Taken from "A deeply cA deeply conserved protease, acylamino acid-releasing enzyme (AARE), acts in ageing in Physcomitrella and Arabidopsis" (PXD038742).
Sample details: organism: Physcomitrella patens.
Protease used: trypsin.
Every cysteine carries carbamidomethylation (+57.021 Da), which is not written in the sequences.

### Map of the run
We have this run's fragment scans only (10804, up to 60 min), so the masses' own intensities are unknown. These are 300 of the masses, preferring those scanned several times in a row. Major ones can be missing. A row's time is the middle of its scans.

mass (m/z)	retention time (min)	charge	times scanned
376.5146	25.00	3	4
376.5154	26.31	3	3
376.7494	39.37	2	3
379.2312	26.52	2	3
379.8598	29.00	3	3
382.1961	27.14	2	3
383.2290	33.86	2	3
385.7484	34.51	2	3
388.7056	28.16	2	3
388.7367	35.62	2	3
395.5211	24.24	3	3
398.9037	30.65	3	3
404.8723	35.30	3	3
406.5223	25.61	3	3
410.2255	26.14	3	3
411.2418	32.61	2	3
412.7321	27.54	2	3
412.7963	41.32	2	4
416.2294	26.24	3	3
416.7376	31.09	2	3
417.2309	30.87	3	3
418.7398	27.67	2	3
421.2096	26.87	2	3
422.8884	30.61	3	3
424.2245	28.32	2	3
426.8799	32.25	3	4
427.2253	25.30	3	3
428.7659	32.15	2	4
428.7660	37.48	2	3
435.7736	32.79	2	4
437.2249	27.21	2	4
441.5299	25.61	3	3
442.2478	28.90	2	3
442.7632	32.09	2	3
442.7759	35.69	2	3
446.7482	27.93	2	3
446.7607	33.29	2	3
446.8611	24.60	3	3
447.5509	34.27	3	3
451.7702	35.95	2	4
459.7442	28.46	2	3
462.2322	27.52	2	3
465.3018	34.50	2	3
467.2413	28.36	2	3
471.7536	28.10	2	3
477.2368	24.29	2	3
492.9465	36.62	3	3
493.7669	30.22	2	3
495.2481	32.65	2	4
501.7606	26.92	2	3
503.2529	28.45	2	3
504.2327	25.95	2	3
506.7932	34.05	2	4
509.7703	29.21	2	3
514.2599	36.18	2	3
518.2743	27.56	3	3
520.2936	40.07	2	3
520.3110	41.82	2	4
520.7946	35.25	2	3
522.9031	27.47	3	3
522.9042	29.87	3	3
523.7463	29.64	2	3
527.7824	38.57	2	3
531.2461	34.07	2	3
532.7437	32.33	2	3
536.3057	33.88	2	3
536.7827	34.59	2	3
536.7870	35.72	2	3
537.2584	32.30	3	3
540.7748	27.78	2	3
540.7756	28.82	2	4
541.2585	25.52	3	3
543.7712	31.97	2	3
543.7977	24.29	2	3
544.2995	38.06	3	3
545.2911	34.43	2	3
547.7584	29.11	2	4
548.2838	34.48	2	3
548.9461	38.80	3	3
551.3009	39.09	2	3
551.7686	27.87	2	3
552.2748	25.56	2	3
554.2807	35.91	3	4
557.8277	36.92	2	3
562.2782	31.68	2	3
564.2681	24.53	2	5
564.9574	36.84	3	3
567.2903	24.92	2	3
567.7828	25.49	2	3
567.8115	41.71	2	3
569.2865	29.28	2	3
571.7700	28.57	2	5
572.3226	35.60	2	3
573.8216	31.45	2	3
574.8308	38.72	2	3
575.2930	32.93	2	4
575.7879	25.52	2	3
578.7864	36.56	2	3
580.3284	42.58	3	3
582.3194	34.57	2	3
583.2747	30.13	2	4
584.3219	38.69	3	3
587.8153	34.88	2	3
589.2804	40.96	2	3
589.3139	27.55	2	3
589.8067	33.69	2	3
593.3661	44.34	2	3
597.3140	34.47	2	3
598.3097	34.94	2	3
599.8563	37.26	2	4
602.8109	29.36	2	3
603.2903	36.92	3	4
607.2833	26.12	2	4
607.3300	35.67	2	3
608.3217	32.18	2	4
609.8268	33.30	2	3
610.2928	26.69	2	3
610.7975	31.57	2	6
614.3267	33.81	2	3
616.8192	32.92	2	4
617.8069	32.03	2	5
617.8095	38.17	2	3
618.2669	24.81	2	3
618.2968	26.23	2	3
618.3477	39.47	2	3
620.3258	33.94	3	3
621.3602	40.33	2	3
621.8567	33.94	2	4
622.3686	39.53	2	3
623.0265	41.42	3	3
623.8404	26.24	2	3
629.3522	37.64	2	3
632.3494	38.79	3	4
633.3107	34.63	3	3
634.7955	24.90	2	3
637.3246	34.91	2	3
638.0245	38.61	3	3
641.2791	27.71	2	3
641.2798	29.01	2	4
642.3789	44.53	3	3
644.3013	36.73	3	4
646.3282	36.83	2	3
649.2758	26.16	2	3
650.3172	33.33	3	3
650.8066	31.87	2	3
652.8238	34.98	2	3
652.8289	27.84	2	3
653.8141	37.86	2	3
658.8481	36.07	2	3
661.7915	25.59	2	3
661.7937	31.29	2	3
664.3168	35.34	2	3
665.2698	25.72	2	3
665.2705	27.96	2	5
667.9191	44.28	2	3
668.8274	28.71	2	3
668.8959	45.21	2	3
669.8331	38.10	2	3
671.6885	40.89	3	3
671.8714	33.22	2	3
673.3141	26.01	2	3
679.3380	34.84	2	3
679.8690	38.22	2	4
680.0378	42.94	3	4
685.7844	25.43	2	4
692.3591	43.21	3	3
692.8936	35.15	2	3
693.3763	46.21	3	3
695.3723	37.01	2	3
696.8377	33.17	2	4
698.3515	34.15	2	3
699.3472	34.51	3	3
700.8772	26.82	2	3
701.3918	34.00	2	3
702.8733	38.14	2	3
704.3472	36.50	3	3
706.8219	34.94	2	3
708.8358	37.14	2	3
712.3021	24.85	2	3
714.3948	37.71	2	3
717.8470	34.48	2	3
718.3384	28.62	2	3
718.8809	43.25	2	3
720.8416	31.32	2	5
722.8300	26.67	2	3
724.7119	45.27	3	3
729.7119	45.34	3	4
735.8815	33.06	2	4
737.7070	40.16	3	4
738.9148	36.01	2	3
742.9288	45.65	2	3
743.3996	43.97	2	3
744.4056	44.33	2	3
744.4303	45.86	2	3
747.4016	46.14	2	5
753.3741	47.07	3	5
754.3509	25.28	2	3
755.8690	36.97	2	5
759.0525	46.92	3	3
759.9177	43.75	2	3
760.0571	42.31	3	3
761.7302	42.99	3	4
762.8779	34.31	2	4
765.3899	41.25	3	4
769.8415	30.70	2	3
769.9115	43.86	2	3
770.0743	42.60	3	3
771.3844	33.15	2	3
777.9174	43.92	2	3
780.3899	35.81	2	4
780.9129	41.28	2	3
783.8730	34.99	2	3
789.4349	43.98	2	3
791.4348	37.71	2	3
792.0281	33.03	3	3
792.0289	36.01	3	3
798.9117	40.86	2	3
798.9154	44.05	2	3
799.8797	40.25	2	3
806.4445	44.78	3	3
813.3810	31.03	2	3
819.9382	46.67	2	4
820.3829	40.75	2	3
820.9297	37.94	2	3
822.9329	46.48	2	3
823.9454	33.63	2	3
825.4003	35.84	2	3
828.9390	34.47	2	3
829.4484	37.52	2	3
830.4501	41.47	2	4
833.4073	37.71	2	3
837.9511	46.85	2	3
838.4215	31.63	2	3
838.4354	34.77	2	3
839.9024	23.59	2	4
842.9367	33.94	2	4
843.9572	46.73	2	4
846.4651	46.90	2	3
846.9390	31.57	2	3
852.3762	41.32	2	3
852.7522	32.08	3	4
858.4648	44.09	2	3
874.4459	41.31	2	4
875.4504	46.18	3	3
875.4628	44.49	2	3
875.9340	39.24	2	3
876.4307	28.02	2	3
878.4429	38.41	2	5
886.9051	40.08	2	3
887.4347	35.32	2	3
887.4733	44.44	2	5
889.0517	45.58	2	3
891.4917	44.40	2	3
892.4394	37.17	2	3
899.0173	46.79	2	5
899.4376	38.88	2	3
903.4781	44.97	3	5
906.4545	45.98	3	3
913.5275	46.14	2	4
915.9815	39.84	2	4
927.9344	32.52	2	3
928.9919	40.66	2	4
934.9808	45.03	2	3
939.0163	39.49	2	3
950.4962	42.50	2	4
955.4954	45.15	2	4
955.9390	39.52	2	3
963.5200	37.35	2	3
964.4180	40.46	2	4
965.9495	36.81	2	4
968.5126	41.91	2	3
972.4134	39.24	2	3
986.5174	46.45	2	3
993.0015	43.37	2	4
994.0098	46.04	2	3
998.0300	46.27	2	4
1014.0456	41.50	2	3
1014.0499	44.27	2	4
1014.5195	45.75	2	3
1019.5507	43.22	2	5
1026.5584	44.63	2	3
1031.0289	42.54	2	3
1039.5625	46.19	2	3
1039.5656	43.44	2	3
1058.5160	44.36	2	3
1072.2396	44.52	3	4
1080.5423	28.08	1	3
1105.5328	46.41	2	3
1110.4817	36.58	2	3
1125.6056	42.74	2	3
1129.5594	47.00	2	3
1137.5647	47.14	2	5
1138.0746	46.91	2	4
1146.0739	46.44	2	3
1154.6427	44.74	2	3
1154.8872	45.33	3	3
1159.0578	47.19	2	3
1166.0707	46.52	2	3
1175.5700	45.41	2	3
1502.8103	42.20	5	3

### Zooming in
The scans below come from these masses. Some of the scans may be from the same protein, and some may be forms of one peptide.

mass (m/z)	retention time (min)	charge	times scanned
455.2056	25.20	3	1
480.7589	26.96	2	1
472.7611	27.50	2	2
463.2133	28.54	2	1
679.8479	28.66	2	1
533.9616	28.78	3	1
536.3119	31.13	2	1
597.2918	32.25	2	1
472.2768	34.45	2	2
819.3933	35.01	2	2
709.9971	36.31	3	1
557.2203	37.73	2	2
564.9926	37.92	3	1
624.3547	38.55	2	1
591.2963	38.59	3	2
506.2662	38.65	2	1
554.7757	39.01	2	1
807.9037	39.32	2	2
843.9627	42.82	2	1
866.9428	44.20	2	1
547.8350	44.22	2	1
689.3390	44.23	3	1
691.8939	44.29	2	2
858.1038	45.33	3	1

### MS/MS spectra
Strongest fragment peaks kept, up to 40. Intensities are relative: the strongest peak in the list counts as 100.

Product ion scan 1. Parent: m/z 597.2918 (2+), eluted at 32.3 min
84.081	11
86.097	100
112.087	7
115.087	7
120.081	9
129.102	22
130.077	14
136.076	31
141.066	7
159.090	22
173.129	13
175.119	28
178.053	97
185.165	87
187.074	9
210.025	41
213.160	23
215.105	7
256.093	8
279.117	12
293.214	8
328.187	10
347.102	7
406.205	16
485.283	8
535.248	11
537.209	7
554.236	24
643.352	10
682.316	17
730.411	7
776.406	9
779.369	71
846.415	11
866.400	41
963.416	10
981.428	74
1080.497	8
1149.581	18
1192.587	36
Peak assignments:
175.12 y1 +R
406.21 y4 +SSG
535.25 y5 +E
682.32 y6 +F
779.37 y7 +P
866.40 y8 +S
981.43 y9 +D
1080.50 y10 +V
213.16 b2 +IV
328.19 b3 +D
963.42 y9-H2O
185.17 a2
215.11 int(VD)
86.10 imm. L/I
112.09 imm. R-NH3
120.08 imm. F
Call: IVDSPFESSGR
Confidence in the match: secure
Not ruled out: none
From: Gamma-tubulin complex component (LOC112288988, A0A2K1JW52, Physcomitrium patens)

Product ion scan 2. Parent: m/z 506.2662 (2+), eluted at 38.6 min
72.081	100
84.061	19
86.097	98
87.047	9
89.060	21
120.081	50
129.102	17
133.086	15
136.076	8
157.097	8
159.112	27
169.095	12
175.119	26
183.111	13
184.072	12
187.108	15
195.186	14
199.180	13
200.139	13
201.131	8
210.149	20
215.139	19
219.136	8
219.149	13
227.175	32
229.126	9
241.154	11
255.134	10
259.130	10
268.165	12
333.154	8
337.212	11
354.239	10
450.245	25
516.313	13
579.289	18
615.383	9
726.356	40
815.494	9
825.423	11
Peak assignments:
175.12 y1 +R
450.25 y4 +GFA
579.29 y5 +E
726.36 y6 +F
825.42 y7 +V
187.11 b2 +VS
169.10 b2-H2O
268.17 b3-H2O
159.11 a2
72.08 imm. V
120.08 imm. F
Call: VSVFEGFAR
Confidence in the match: secure
Not ruled out: none
From: Aminotransferase class I/classII large domain-containing protein (A0A7I4F0V1, Physcomitrium patens)

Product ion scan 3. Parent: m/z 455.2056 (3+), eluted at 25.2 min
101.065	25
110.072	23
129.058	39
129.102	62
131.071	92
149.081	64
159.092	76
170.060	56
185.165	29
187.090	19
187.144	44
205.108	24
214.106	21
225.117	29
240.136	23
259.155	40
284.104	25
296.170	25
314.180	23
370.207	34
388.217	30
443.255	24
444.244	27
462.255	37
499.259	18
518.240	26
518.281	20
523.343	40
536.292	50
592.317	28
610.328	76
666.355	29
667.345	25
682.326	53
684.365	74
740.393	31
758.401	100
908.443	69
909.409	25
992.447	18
Peak assignments:
518.24 y4
992.45 y10
129.10 y1-H2O
284.10 b2-NH3
110.07 imm. H
159.09 imm. W
Call: WNASGGSSVHM(ox)SK
Confidence in the match: uncertain
Not ruled out: none
From: Gamma-tubulin complex component (LOC112288988, A0A2K1JW52, Physcomitrium patens), if the peptide is right

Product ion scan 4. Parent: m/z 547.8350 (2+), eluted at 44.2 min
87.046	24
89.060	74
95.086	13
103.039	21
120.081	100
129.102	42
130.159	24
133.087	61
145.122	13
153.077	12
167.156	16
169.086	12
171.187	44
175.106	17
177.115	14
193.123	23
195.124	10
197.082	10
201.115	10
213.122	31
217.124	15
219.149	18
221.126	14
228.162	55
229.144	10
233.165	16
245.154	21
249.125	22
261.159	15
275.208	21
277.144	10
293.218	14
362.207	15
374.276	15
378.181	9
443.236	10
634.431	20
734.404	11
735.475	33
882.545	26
Peak assignments:
275.21 y2 +KK
374.28 y3 +V
634.43 y5 +FI
735.48 y6 +T
882.55 y7 +F
213.12 b2 +(ac)-AV
129.10 y1-H2O
362.21 int(TFI)
120.08 imm. F
Call: (ac)-AVFTFIVKK
Confidence in the match: secure
Not ruled out: none
From: 60S acidic ribosomal protein P3 (LOC112274373, A9T572, Physcomitrium patens)

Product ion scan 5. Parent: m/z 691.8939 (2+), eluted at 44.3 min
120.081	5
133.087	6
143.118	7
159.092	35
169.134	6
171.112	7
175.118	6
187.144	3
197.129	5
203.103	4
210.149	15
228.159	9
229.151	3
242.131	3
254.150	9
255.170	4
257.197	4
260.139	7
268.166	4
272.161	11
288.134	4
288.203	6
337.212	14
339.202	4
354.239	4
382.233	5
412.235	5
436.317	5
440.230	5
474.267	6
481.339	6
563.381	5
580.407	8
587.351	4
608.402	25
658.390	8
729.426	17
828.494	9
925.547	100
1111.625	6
Peak assignments:
175.12 y1 +R
288.20 y2 +L
474.27 y4 +GE
587.35 y5 +I
658.39 y6 +A
729.43 y7 +A
828.49 y8 +V
925.55 y9 +P
1111.63 y10 +W
171.11 b2 +GL
272.16 b3 +T
254.15 b3-H2O
440.23 b4-H2O
143.12 a2
169.13 int(PV-CO)
197.13 int(PV)
260.14 int(TW-CO)
268.17 int(PVA)
288.13 int(TW)
339.20 int(PVAA)
159.09 imm. W
Call: GLTWPVAAIGELR
Confidence in the match: secure
Not ruled out: none
From: Photosystem I reaction center subunit III (LOC112275231, A0A2K1IN36, Physcomitrium patens)

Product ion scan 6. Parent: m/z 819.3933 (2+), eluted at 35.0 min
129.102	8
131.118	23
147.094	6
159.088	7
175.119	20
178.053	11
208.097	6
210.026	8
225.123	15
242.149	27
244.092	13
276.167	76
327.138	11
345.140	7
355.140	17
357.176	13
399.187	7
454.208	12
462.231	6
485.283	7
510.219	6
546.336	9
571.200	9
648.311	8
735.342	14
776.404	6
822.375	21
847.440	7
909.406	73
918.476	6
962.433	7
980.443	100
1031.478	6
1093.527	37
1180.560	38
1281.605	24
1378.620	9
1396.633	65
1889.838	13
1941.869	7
Peak assignments:
175.12 y1 +R
276.17 y2 +T
462.23 y4 +AD
648.31 y5 +W
735.34 y6 +S
822.38 y7 +S
909.41 y8 +S
980.44 y9 +A
1093.53 y10 +L
1180.56 y11 +S
1281.61 y12 +T
1396.63 y13 +D
242.15 b2 +LQ
357.18 b3 +D
962.43 y9-H2O
1378.62 y13-H2O
225.12 b2-NH3
244.09 int(QD)
345.14 int(QDT)
Call: LQDTSLASSSWADTR
Confidence in the match: secure
Not ruled out: none
From: Gamma-tubulin complex component (LOC112288988, A0A2K1JW52, Physcomitrium patens)

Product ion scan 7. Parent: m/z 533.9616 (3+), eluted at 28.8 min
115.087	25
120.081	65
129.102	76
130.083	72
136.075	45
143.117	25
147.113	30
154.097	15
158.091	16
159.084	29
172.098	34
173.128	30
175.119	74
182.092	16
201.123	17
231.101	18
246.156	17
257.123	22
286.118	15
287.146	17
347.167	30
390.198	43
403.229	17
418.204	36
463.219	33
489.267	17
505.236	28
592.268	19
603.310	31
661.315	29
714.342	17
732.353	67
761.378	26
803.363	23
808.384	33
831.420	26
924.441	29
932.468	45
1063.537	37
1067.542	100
Peak assignments:
147.11 y1 +K
390.20 y4 +GGE
489.27 y5 +V
603.31 y6 +N
732.35 y7 +E
831.42 y8 +V
932.47 y9 +T
129.10 y1-H2O
714.34 y7-H2O
Call: IKQQAVTVENVGGEK
Confidence in the match: secure
Not ruled out: none
From: AMP-dependent synthetase/ligase domain-containing protein (LOC112274105, A9U3Q4, Physcomitrium patens)

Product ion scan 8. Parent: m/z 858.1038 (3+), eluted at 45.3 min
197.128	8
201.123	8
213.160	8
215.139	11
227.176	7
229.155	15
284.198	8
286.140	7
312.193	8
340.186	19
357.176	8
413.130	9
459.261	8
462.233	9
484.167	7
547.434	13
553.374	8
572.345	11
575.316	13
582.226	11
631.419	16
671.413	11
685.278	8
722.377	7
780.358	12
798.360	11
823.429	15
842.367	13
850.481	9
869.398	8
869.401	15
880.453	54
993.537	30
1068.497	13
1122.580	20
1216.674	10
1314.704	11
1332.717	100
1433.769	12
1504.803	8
Peak assignments:
462.23 y4
575.32 y5 +L
823.43 y7 +TF
880.45 y8 +G
993.54 y9 +I
1122.58 y10 +E
1332.72 y12 +PL
1433.77 y13 +T
1504.80 y14 +A
685.28 b7
798.36 b8 +L
869.40 b9 +A
1068.50 b11 +QA
1314.70 y12-H2O
413.13 b4-NH3
484.17 b5-NH3
780.36 b8-H2O
201.12 int(SL)
312.19 int(TPL)
340.19 int(PLE)
Call: QEGDAPSLAQAATPLEIGTFLASER
Confidence in the match: secure
Not ruled out: none
From: GTP diphosphokinase (LOC112281806, A0A2K1LAC3, Physcomitrium patens)

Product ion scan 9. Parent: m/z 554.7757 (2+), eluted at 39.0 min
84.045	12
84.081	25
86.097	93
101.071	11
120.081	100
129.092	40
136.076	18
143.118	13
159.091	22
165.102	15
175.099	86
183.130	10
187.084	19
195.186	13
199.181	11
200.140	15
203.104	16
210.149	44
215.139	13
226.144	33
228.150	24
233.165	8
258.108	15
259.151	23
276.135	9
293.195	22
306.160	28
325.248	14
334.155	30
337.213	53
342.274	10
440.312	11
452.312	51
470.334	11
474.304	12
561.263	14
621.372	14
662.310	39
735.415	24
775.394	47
Peak assignments:
561.26 y5
662.31 y6 +T
775.39 y7 +L
334.16 b2 +FW
306.16 a2
84.05 imm. E-H2O
86.10 imm. L/I
120.08 imm. F
159.09 imm. W
Call: FWLTAAEDR
Confidence in the match: probable
Not ruled out: none
From: Gamma-tubulin complex component (LOC112288988, A0A2K1JW52, Physcomitrium patens)
Probable second peptide in the scan: AGEINFLVSR, 2+, precursor 553.30. Ions: b3 258.11, y4 474.30, y5 621.37, y6 735.42

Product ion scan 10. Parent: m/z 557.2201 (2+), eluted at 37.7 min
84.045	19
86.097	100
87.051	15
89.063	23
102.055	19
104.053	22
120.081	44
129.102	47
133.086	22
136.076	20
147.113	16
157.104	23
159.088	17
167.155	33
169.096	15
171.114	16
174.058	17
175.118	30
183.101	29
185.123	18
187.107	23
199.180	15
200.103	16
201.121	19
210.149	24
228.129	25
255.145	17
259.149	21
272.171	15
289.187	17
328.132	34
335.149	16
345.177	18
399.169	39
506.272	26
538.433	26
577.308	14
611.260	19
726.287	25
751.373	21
Peak assignments:
175.12 y1 +R
335.15 y2 +C
611.26 y4 +FE
726.29 y5 +D
174.06 b1 +(ac)-M
84.05 imm. E-H2O
102.06 imm. E
104.05 imm. M
120.08 imm. F
Call: (ac)-MDVDFECR
Confidence in the match: secure
Not ruled out: none
From: Gamma-tubulin complex component (LOC112288988, A0A2K1JW52, Physcomitrium patens)

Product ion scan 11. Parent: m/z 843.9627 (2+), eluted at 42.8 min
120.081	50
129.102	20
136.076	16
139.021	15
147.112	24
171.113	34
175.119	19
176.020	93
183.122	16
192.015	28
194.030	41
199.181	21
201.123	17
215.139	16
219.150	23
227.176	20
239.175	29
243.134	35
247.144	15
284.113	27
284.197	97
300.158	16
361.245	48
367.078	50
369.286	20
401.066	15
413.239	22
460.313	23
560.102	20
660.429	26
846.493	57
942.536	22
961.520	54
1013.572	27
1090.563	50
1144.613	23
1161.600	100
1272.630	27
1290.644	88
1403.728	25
Peak assignments:
147.11 y1 +K
361.25 y3 +TL
460.31 y4 +V
660.43 y6 +SL
846.49 y8 +GE
961.52 y9 +D
1090.56 y10 +E
1161.60 y11 +A
1290.64 y12 +E
1403.73 y13 +L
171.11 b2 +IG
284.20 b3 +L
129.10 y1-H2O
1272.63 y12-H2O
199.18 int(LL-CO)
201.12 int(SL)
215.14 int(TL)
227.18 int(LL)
243.13 int(LE)
413.24 int(GLLE)
Call: IGLLEAEDGESLVTLK
Confidence in the match: secure
Not ruled out: none
From: Gamma-tubulin complex component (LOC112288988, A0A2K1JW52, Physcomitrium patens)

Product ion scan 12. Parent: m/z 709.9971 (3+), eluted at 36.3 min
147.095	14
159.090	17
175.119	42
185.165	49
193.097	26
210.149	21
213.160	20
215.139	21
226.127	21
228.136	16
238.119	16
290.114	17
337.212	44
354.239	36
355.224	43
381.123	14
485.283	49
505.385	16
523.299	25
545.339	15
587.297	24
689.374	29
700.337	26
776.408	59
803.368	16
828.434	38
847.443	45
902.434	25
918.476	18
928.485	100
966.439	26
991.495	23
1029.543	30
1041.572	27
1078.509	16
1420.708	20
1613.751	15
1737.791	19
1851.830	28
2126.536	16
Peak assignments:
175.12 y1 +R
587.30 y5
803.37 y7 +TD
966.44 y8 +Y
213.16 b2 +LV
523.30 y5-CH4SO
902.43 y8-CH4SO
1737.79 y15-CH4SO
1851.83 y16-CH4SO
185.17 a2
159.09 imm. W
Call: LVNWDEGGYKYTDAPM(ox)PR
Confidence in the match: probable
Not ruled out: none
From: AMP-dependent synthetase/ligase domain-containing protein (LOC112274105, A9U3Q4, Physcomitrium patens)

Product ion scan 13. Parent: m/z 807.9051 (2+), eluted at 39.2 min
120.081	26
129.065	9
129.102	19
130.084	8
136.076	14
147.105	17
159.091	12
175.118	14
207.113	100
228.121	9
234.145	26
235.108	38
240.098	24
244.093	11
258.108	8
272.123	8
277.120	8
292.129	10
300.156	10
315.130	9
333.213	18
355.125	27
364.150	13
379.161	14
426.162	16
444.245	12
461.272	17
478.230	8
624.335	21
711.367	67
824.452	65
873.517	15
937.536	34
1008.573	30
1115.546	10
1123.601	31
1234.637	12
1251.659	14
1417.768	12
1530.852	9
Peak assignments:
234.15 y2 +SK
333.21 y3 +V
461.27 y4 +Q
624.34 y5 +Y
711.37 y6 +S
824.45 y7 +L
937.54 y8 +L
1008.57 y9 +A
1123.60 y10 +D
1251.66 y11 +Q
235.11 b2 +SF
364.15 b3 +E
129.10 y1-H2O
130.08 y1-NH3
444.25 y4-NH3
1234.64 y11-NH3
207.11 a2
240.10 int(EQ-H2O)
244.09 int(QD)
258.11 int(EQ)
277.12 int(FE)
292.13 int(YQ)
300.16 int(DAL)
315.13 int(QDA)
379.16 int(SYQ)
478.23 int(SYQV)
120.08 imm. F
136.08 imm. Y
Call: SFEQDALLSYQVSK
Confidence in the match: secure
Not ruled out: none
From: Gamma-tubulin complex component (LOC112288988, A0A2K1JW52, Physcomitrium patens)

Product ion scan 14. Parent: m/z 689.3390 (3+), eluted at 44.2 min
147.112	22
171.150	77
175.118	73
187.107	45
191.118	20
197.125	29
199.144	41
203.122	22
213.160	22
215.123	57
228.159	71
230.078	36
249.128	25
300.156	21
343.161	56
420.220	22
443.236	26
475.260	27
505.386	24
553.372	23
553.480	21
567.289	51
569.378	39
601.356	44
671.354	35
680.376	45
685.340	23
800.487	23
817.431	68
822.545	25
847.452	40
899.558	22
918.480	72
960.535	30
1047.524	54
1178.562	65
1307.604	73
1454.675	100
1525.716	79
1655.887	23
Peak assignments:
175.12 y1 +R
420.22 y4 +SAS
567.29 y5 +F
680.38 y6 +L
817.43 y7 +H
918.48 y8 +T
1047.52 y9 +E
1178.56 y10 +M
1307.60 y11 +E
1454.68 y12 +F
1525.72 y13 +A
199.14 b2 +VV
171.15 a2
230.08 int(ND)
300.16 int(DLA)
343.16 int(NDL)
Call: VVNDLAFEMETHLFSASR
Confidence in the match: secure
Not ruled out: none
From: Gamma-tubulin complex component (LOC112288988, A0A2K1JW52, Physcomitrium patens)

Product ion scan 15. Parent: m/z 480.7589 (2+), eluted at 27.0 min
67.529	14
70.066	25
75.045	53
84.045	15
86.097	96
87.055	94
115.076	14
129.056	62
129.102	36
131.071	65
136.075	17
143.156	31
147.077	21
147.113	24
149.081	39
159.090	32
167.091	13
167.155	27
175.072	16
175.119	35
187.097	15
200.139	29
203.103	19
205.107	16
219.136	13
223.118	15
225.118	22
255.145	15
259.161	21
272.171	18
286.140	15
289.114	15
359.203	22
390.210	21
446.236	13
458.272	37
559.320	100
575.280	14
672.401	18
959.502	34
Peak assignments:
175.12 y1 +R
272.17 y2 +P
359.20 y3 +S
458.27 y4 +V
559.32 y5 +T
672.40 y6 +I
175.07 b2 +SS
289.11 b3 +N
255.15 y2-NH3
147.08 a2
70.07 imm. P
86.10 imm. L/I
87.06 imm. N
Call: SSNITVSPR
Confidence in the match: secure
Not ruled out: none
From: Photosystem I reaction center subunit III (LOC112275231, A0A2K1IN36, Physcomitrium patens)

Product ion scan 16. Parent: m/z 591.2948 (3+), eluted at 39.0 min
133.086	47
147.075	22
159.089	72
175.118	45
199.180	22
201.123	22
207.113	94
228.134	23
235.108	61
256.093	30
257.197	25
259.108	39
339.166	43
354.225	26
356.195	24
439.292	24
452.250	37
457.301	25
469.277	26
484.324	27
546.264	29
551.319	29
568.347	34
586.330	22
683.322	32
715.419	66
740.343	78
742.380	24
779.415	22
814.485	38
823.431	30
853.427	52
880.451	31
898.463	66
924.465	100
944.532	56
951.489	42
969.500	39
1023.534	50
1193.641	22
Peak assignments:
175.12 y1 +R
546.26 y5
683.32 y6 +H
740.34 y7 +G
853.43 y8 +L
924.47 y9 +A
1023.53 y10 +V
1193.64 y12 +GL
256.09 b3-H2O
Call: ASDFASGLVALGHGQGER
Confidence in the match: probable
Not ruled out: none
From: AMP-dependent synthetase/ligase domain-containing protein (LOC112274105, A9U3Q4, Physcomitrium patens)

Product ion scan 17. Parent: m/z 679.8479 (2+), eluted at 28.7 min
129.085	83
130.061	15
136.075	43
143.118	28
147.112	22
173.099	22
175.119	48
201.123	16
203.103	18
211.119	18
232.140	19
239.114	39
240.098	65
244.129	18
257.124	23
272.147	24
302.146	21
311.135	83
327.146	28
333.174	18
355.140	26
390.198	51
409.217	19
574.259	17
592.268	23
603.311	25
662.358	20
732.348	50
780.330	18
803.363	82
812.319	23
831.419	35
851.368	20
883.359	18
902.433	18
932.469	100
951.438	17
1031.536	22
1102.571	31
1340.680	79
Relative to scan 7, the neutral mass is about 241.18 Da lighter. Recurring here: that scan's y1, y4, y6, y7, y8 and y9.
Peak assignments:
147.11 y1 +K
333.17 y3 +GE
390.20 y4 +G
603.31 y6 +NV
732.35 y7 +E
831.42 y8 +V
932.47 y9 +T
1031.54 y10 +V
1102.57 y11 +A
257.12 b2 +QQ
239.11 b2-H2O
240.10 b2-NH3
311.14 b3-NH3
409.22 b4-H2O
201.12 int(VT)
Call: QQAVTVENVGGEK
Confidence in the match: secure
Not ruled out: none
From: AMP-dependent synthetase/ligase domain-containing protein (LOC112274105, A9U3Q4, Physcomitrium patens)

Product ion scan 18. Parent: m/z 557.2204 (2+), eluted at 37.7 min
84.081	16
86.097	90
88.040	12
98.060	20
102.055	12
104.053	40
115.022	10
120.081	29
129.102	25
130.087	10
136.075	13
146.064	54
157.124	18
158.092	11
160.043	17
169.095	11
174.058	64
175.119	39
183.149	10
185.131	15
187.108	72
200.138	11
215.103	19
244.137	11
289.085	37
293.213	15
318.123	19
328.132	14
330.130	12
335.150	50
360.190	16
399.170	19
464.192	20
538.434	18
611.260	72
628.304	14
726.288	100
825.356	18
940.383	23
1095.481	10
Same precursor as scan 10 and at about the same time. Shared peaks include scan 10's b1, y1, y2, y4 and y5.
Peak assignments:
175.12 y1 +R
335.15 y2 +C
464.19 y3 +E
611.26 y4 +F
726.29 y5 +D
825.36 y6 +V
940.38 y7 +D
174.06 b1 +(ac)-M
289.09 b2 +D
158.09 y1-NH3
318.12 y2-NH3
146.06 a1
187.11 int(DV-CO)
215.10 int(DV)
330.13 int(DVD)
88.04 imm. D
102.06 imm. E
104.05 imm. M
120.08 imm. F
Call: (ac)-MDVDFECR
Confidence in the match: secure
Not ruled out: none
From: Gamma-tubulin complex component (LOC112288988, A0A2K1JW52, Physcomitrium patens)

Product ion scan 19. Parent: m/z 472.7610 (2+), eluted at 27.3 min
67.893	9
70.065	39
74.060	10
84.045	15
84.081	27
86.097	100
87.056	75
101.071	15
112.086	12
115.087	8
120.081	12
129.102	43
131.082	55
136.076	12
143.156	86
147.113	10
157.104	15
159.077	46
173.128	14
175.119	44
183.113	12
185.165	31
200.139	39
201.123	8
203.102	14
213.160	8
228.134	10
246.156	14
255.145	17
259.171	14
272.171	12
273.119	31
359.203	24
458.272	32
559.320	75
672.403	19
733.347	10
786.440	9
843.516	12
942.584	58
Peak assignments:
175.12 y1 +R
272.17 y2 +P
359.20 y3 +S
458.27 y4 +V
559.32 y5 +T
672.40 y6 +I
786.44 y7 +N
159.08 b2 +SA
273.12 b3 +N
255.15 y2-NH3
131.08 a2
173.13 int(TV-CO)
183.11 int(TV-H2O)
200.14 int(NI-CO)
201.12 int(TV)
228.13 int(NI)
70.07 imm. P
74.06 imm. T
86.10 imm. L/I
87.06 imm. N
112.09 imm. R-NH3
Call: SANITVSPR
Confidence in the match: secure
Not ruled out: none
From: a variant or close relative of Photosystem I reaction center subunit III (LOC112275231, A0A2K1IN36, Physcomitrium patens)

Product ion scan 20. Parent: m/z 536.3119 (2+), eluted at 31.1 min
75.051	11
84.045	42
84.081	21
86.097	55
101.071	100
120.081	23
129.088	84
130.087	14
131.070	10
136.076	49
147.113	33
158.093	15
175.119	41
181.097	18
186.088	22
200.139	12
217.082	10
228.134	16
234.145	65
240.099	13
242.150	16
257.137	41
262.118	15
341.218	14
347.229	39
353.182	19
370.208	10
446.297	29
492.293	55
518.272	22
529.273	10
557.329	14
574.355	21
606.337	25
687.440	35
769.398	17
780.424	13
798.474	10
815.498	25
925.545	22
Peak assignments:
147.11 y1 +K
234.15 y2 +S
347.23 y3 +L
446.30 y4 +V
574.36 y5 +Q
687.44 y6 +L
815.50 y7 +Q
130.09 y1-NH3
557.33 y5-NH3
798.47 y7-NH3
925.55 y8-H2O
240.10 b3-NH3
101.07 a2
158.09 int(GQ-CO)
186.09 int(GQ)
200.14 int(QV-CO)
228.13 int(QV)
242.15 int(QL)
341.22 int(LQV)
370.21 int(QQL)
84.05 imm. Q-NH3
84.08 imm. K-NH3
86.10 imm. L/I
Call: AGQQLQVLSK
Confidence in the match: secure
Not ruled out: none
From: Gamma-tubulin complex component (LOC112288988, A0A2K1JW52, Physcomitrium patens)

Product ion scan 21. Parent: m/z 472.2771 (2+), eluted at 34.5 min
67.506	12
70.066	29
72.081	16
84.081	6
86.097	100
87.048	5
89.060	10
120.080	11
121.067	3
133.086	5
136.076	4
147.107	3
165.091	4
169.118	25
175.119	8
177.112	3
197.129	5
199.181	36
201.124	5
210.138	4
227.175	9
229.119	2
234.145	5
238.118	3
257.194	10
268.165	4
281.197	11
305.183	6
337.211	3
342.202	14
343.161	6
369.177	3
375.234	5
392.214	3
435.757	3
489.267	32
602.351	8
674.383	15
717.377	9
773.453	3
Peak assignments:
234.15 y2 +SK
305.18 y3 +A
392.21 y4 +S
489.27 y5 +P
602.35 y6 +I
717.38 y7 +D
227.18 b2 +LL
342.20 b3 +D
199.18 a2
201.12 int(LD-CO)
229.12 int(LD)
343.16 int(PSAS)
70.07 imm. P
84.08 imm. K-NH3
86.10 imm. L/I
Call: LLDIPSASK
Confidence in the match: secure
Not ruled out: none
From: Gamma-tubulin complex component (LOC112288988, A0A2K1JW52, Physcomitrium patens)

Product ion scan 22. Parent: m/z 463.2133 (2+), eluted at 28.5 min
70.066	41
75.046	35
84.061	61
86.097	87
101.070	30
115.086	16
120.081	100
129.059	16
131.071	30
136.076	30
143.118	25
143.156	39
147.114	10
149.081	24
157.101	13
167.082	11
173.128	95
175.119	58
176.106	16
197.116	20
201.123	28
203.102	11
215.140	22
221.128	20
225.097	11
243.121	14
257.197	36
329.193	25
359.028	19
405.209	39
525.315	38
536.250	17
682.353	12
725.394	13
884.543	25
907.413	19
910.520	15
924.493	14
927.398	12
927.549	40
Peak assignments:
175.12 y1 +R
405.21 y3 +TE
536.25 y4 +M
225.10 b2-H2O
101.07 a1
120.08 imm. F
Call: QNFMTER
Confidence in the match: uncertain
Not ruled out: none
From: Gamma-tubulin complex component (LOC112288988, A0A2K1JW52, Physcomitrium patens), if the peptide is right

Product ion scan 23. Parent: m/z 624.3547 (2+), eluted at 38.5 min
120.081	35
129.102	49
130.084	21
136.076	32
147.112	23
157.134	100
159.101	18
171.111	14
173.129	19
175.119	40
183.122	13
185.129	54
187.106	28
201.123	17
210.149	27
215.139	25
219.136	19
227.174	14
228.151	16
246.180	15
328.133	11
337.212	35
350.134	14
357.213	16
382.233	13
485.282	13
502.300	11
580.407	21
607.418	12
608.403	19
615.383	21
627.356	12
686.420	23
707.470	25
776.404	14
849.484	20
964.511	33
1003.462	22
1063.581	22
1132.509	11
Peak assignments:
147.11 y1 +K
246.18 y2 +V
502.30 y4 +QQ
615.38 y5 +L
686.42 y6 +A
849.48 y7 +Y
964.51 y8 +D
1063.58 y9 +V
185.13 b2 +AI
129.10 y1-H2O
130.08 y1-NH3
357.21 y3-NH3
157.13 a2
350.13 int(DYA)
136.08 imm. Y
Call: AIVDYALQQVK
Confidence in the match: secure
Not ruled out: none
From: protein disulfide-isomerase (LOC112281774, A0A2K1KN59, Physcomitrium patens)

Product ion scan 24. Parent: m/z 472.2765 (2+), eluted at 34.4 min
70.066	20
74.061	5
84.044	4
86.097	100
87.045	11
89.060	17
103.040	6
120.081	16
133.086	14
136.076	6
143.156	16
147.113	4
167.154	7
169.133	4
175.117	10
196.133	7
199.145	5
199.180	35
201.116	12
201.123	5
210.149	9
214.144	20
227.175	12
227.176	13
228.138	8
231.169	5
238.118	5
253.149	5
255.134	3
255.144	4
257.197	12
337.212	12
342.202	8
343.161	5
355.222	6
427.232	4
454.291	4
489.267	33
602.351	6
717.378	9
The same precursor as scan 21 and at about the same time. Recurring here: scan 21's b2, b3, y5, y6 and y7.
Peak assignments:
147.11 y1 +K
489.27 y5
602.35 y6 +I
717.38 y7 +D
227.18 b2 +LL
342.20 b3 +D
199.18 a2
343.16 int(PSAS)
70.07 imm. P
86.10 imm. L/I
Call: LLDIPSASK
Confidence in the match: secure
Not ruled out: none
From: Gamma-tubulin complex component (LOC112288988, A0A2K1JW52, Physcomitrium patens)

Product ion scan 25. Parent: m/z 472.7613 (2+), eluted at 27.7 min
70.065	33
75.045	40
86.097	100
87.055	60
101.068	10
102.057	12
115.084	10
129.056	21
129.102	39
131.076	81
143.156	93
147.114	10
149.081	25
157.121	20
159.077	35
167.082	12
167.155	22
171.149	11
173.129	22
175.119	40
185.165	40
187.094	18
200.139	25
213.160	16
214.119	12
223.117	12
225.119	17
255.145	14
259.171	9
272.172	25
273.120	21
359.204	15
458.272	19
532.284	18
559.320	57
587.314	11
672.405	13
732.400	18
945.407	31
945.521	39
The same precursor as scan 19 and at about the same time. Shared peaks include that scan's b2, b3, y1, y2, y3, y4, y5 and y6.
Peak assignments:
175.12 y1 +R
272.17 y2 +P
359.20 y3 +S
458.27 y4 +V
559.32 y5 +T
672.41 y6 +I
159.08 b2 +SA
273.12 b3 +N
255.15 y2-NH3
70.07 imm. P
86.10 imm. L/I
87.06 imm. N
Call: SANITVSPR
Confidence in the match: secure
Not ruled out: none
From: a variant or close relative of Photosystem I reaction center subunit III (LOC112275231, A0A2K1IN36, Physcomitrium patens)

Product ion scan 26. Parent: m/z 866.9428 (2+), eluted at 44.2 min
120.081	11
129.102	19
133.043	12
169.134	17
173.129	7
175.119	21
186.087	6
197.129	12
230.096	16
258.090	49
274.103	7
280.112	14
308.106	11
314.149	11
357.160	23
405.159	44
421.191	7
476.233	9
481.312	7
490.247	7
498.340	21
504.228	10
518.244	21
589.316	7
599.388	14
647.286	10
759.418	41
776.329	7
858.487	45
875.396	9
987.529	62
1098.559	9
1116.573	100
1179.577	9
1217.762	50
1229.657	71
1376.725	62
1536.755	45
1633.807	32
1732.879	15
Peak assignments:
175.12 y1 +R
498.34 y4 +PLL
599.39 y5 +T
759.42 y6 +C
858.49 y7 +V
987.53 y8 +E
1116.57 y9 +E
1229.66 y10 +L
1376.73 y11 +F
1536.76 y12 +C
1633.81 y13 +P
197.13 b2 +VP
357.16 b3 +C
504.23 b4 +F
875.40 b7 +LEE
481.31 y4-NH3
1098.56 y9-H2O
169.13 a2
476.23 a4
1732.88 parent
230.10 int(PC-CO)
258.09 int(PC)
280.11 int(CF-CO)
308.11 int(CF)
405.16 int(PCF)
421.19 int(CFL)
518.24 int(PCFL)
647.29 int(PCFLE)
776.33 int(PCFLEE)
120.08 imm. F
133.04 imm. C(cam)
Call: VPCFLEEVCTPLLR
Confidence in the match: secure
Not ruled out: none
From: Gamma-tubulin complex component (LOC112288988, A0A2K1JW52, Physcomitrium patens)

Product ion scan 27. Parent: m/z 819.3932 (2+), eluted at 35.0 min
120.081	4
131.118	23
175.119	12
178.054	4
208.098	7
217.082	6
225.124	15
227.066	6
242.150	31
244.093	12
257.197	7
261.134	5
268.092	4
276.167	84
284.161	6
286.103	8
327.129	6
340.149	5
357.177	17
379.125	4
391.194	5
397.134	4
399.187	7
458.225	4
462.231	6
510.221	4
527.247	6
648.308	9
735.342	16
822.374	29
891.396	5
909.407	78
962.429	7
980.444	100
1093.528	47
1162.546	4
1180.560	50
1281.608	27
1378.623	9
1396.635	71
Same precursor as scan 6 and at about the same time. The peaks in common include that scan's y6, y7, y8, y9, y10, y11, y12 and y13.
Peak assignments:
175.12 y1 +R
276.17 y2 +T
391.19 y3 +D
462.23 y4 +A
648.31 y5 +W
735.34 y6 +S
822.37 y7 +S
909.41 y8 +S
980.44 y9 +A
1093.53 y10 +L
1180.56 y11 +S
1281.61 y12 +T
1396.64 y13 +D
242.15 b2 +LQ
357.18 b3 +D
458.23 b4 +T
891.40 y8-H2O
962.43 y9-H2O
1162.55 y11-H2O
1378.62 y13-H2O
225.12 b2-NH3
340.15 b3-NH3
527.25 b5-H2O
217.08 int(DT)
244.09 int(QD)
Call: LQDTSLASSSWADTR
Confidence in the match: secure
Not ruled out: none
From: Gamma-tubulin complex component (LOC112288988, A0A2K1JW52, Physcomitrium patens)

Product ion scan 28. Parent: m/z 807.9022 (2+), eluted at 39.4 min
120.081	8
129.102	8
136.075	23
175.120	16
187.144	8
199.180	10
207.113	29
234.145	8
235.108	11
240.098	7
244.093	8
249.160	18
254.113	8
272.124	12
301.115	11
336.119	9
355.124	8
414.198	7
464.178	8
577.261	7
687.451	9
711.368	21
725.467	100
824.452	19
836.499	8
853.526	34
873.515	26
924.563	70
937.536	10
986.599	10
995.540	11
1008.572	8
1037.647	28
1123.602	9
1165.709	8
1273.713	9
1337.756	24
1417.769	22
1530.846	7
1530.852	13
Same precursor as scan 13 and at about the same time. Shared peaks include that scan's b2, y2, y6, y7, y8, y9 and y10.
Peak assignments:
234.15 y2 +SK
711.37 y6
824.45 y7 +L
937.54 y8 +L
1008.57 y9 +A
1123.60 y10 +D
235.11 b2 +SF
129.10 y1-H2O
207.11 a2
120.08 imm. F
136.08 imm. Y
Call: SFEQDALLSYQVSK
Confidence in the match: secure
Not ruled out: none
From: Gamma-tubulin complex component (LOC112288988, A0A2K1JW52, Physcomitrium patens)
Probable second peptide in the scan: IYGDQLAQPGAIIVR, 2+, precursor 807.46. Ions: y1 175.12, b5 577.26, y7 725.47, y8 853.53, y9 924.56, y10 1037.65, y11 1165.71, y13 1337.76

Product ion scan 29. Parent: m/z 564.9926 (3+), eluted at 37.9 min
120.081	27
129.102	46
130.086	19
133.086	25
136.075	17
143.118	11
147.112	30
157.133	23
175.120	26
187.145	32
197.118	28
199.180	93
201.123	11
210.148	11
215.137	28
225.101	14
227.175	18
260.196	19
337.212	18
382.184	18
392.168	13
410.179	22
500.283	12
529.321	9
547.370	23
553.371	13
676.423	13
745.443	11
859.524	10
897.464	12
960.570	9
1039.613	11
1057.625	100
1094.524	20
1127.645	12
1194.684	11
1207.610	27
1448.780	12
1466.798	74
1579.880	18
Peak assignments:
147.11 y1 +K
260.20 y2 +L
187.15 y3++ +L
859.52 y8
960.57 y9 +T
1057.63 y10 +P
529.32 y10++
1194.68 y11 +H
1466.80 y14 +GQS
1579.88 y15 +I
227.18 b2 +LI
129.10 y1-H2O
130.09 y1-NH3
1039.61 y10-H2O
1448.78 y14-H2O
199.18 a2
410.18 int(GQSH)
Call: LIGQSHPTGLTTNLLK
Confidence in the match: secure
Not ruled out: none
From: RRM domain-containing protein (LOC112289063, A0A2K1JWF4, Physcomitrium patens)

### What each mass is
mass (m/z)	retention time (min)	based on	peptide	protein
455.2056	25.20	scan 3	WNASGGSSVHM(ox)SK (uncertain)	Gamma-tubulin complex component (A0A2K1JW52), if the peptide is right
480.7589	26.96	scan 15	SSNITVSPR	Photosystem I reaction center subunit III (A0A2K1IN36)
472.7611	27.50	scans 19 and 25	SANITVSPR	a variant or close relative of Photosystem I reaction center subunit III (A0A2K1IN36)
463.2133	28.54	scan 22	QNFMTER (uncertain)	Gamma-tubulin complex component (A0A2K1JW52), if the peptide is right
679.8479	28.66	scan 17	QQAVTVENVGGEK	AMP-dependent synthetase/ligase domain-containing protein (A9U3Q4)
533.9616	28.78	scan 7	IKQQAVTVENVGGEK	AMP-dependent synthetase/ligase domain-containing protein (A9U3Q4)
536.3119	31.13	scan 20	AGQQLQVLSK	Gamma-tubulin complex component (A0A2K1JW52)
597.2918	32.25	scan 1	IVDSPFESSGR	Gamma-tubulin complex component (A0A2K1JW52)
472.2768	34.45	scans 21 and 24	LLDIPSASK	Gamma-tubulin complex component (A0A2K1JW52)
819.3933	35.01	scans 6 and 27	LQDTSLASSSWADTR	Gamma-tubulin complex component (A0A2K1JW52)
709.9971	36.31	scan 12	LVNWDEGGYKYTDAPM(ox)PR	AMP-dependent synthetase/ligase domain-containing protein (A9U3Q4)
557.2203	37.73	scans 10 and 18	(ac)-MDVDFECR	Gamma-tubulin complex component (A0A2K1JW52)
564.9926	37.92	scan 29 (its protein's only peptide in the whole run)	LIGQSHPTGLTTNLLK	RRM domain-containing protein (A0A2K1JWF4) (rests on one peptide)
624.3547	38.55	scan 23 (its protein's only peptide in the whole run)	AIVDYALQQVK	protein disulfide-isomerase (A0A2K1KN59) (rests on one peptide)
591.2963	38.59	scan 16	ASDFASGLVALGHGQGER	AMP-dependent synthetase/ligase domain-containing protein (A9U3Q4)
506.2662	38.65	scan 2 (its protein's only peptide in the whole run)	VSVFEGFAR	Aminotransferase class I/classII large domain-containing protein (A0A7I4F0V1) (rests on one peptide)
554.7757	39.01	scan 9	FWLTAAEDR	Gamma-tubulin complex component (A0A2K1JW52)
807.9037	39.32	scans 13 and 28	SFEQDALLSYQVSK	Gamma-tubulin complex component (A0A2K1JW52)
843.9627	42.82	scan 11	IGLLEAEDGESLVTLK	Gamma-tubulin complex component (A0A2K1JW52)
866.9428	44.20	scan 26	VPCFLEEVCTPLLR	Gamma-tubulin complex component (A0A2K1JW52)
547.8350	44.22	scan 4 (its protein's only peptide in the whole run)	(ac)-AVFTFIVKK	60S acidic ribosomal protein P3 (A9T572) (rests on one peptide)
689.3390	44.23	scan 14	VVNDLAFEMETHLFSASR	Gamma-tubulin complex component (A0A2K1JW52)
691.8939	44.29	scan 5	GLTWPVAAIGELR	Photosystem I reaction center subunit III (A0A2K1IN36)
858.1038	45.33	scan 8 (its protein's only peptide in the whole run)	QEGDAPSLAQAATPLEIGTFLASER	GTP diphosphokinase (A0A2K1LAC3) (rests on one peptide)

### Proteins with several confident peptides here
- Scans 1, 6, 9, 10, 11, 13, 14, 18, 20, 21, 24, 26, 27 and 28: 10 peptides of Gamma-tubulin complex component (LOC112288988, A0A2K1JW52, Physcomitrium patens). These scans cover residues 1-8, 442-459, 538-551, 555-613, 678-686 and 956-971 of its 1424 residues. Scans 3 and 22 may belong here too.
- Scans 5, 15, 19 and 25: 3 peptides of Photosystem I reaction center subunit III (LOC112275231, A0A2K1IN36, Physcomitrium patens) or of its close relatives.
- Scans 7, 12, 16 and 17: 4 peptides of AMP-dependent synthetase/ligase domain-containing protein (LOC112274105, A9U3Q4, Physcomitrium patens). These scans cover residues 26-40, 119-136 and 486-503 of its 697 residues.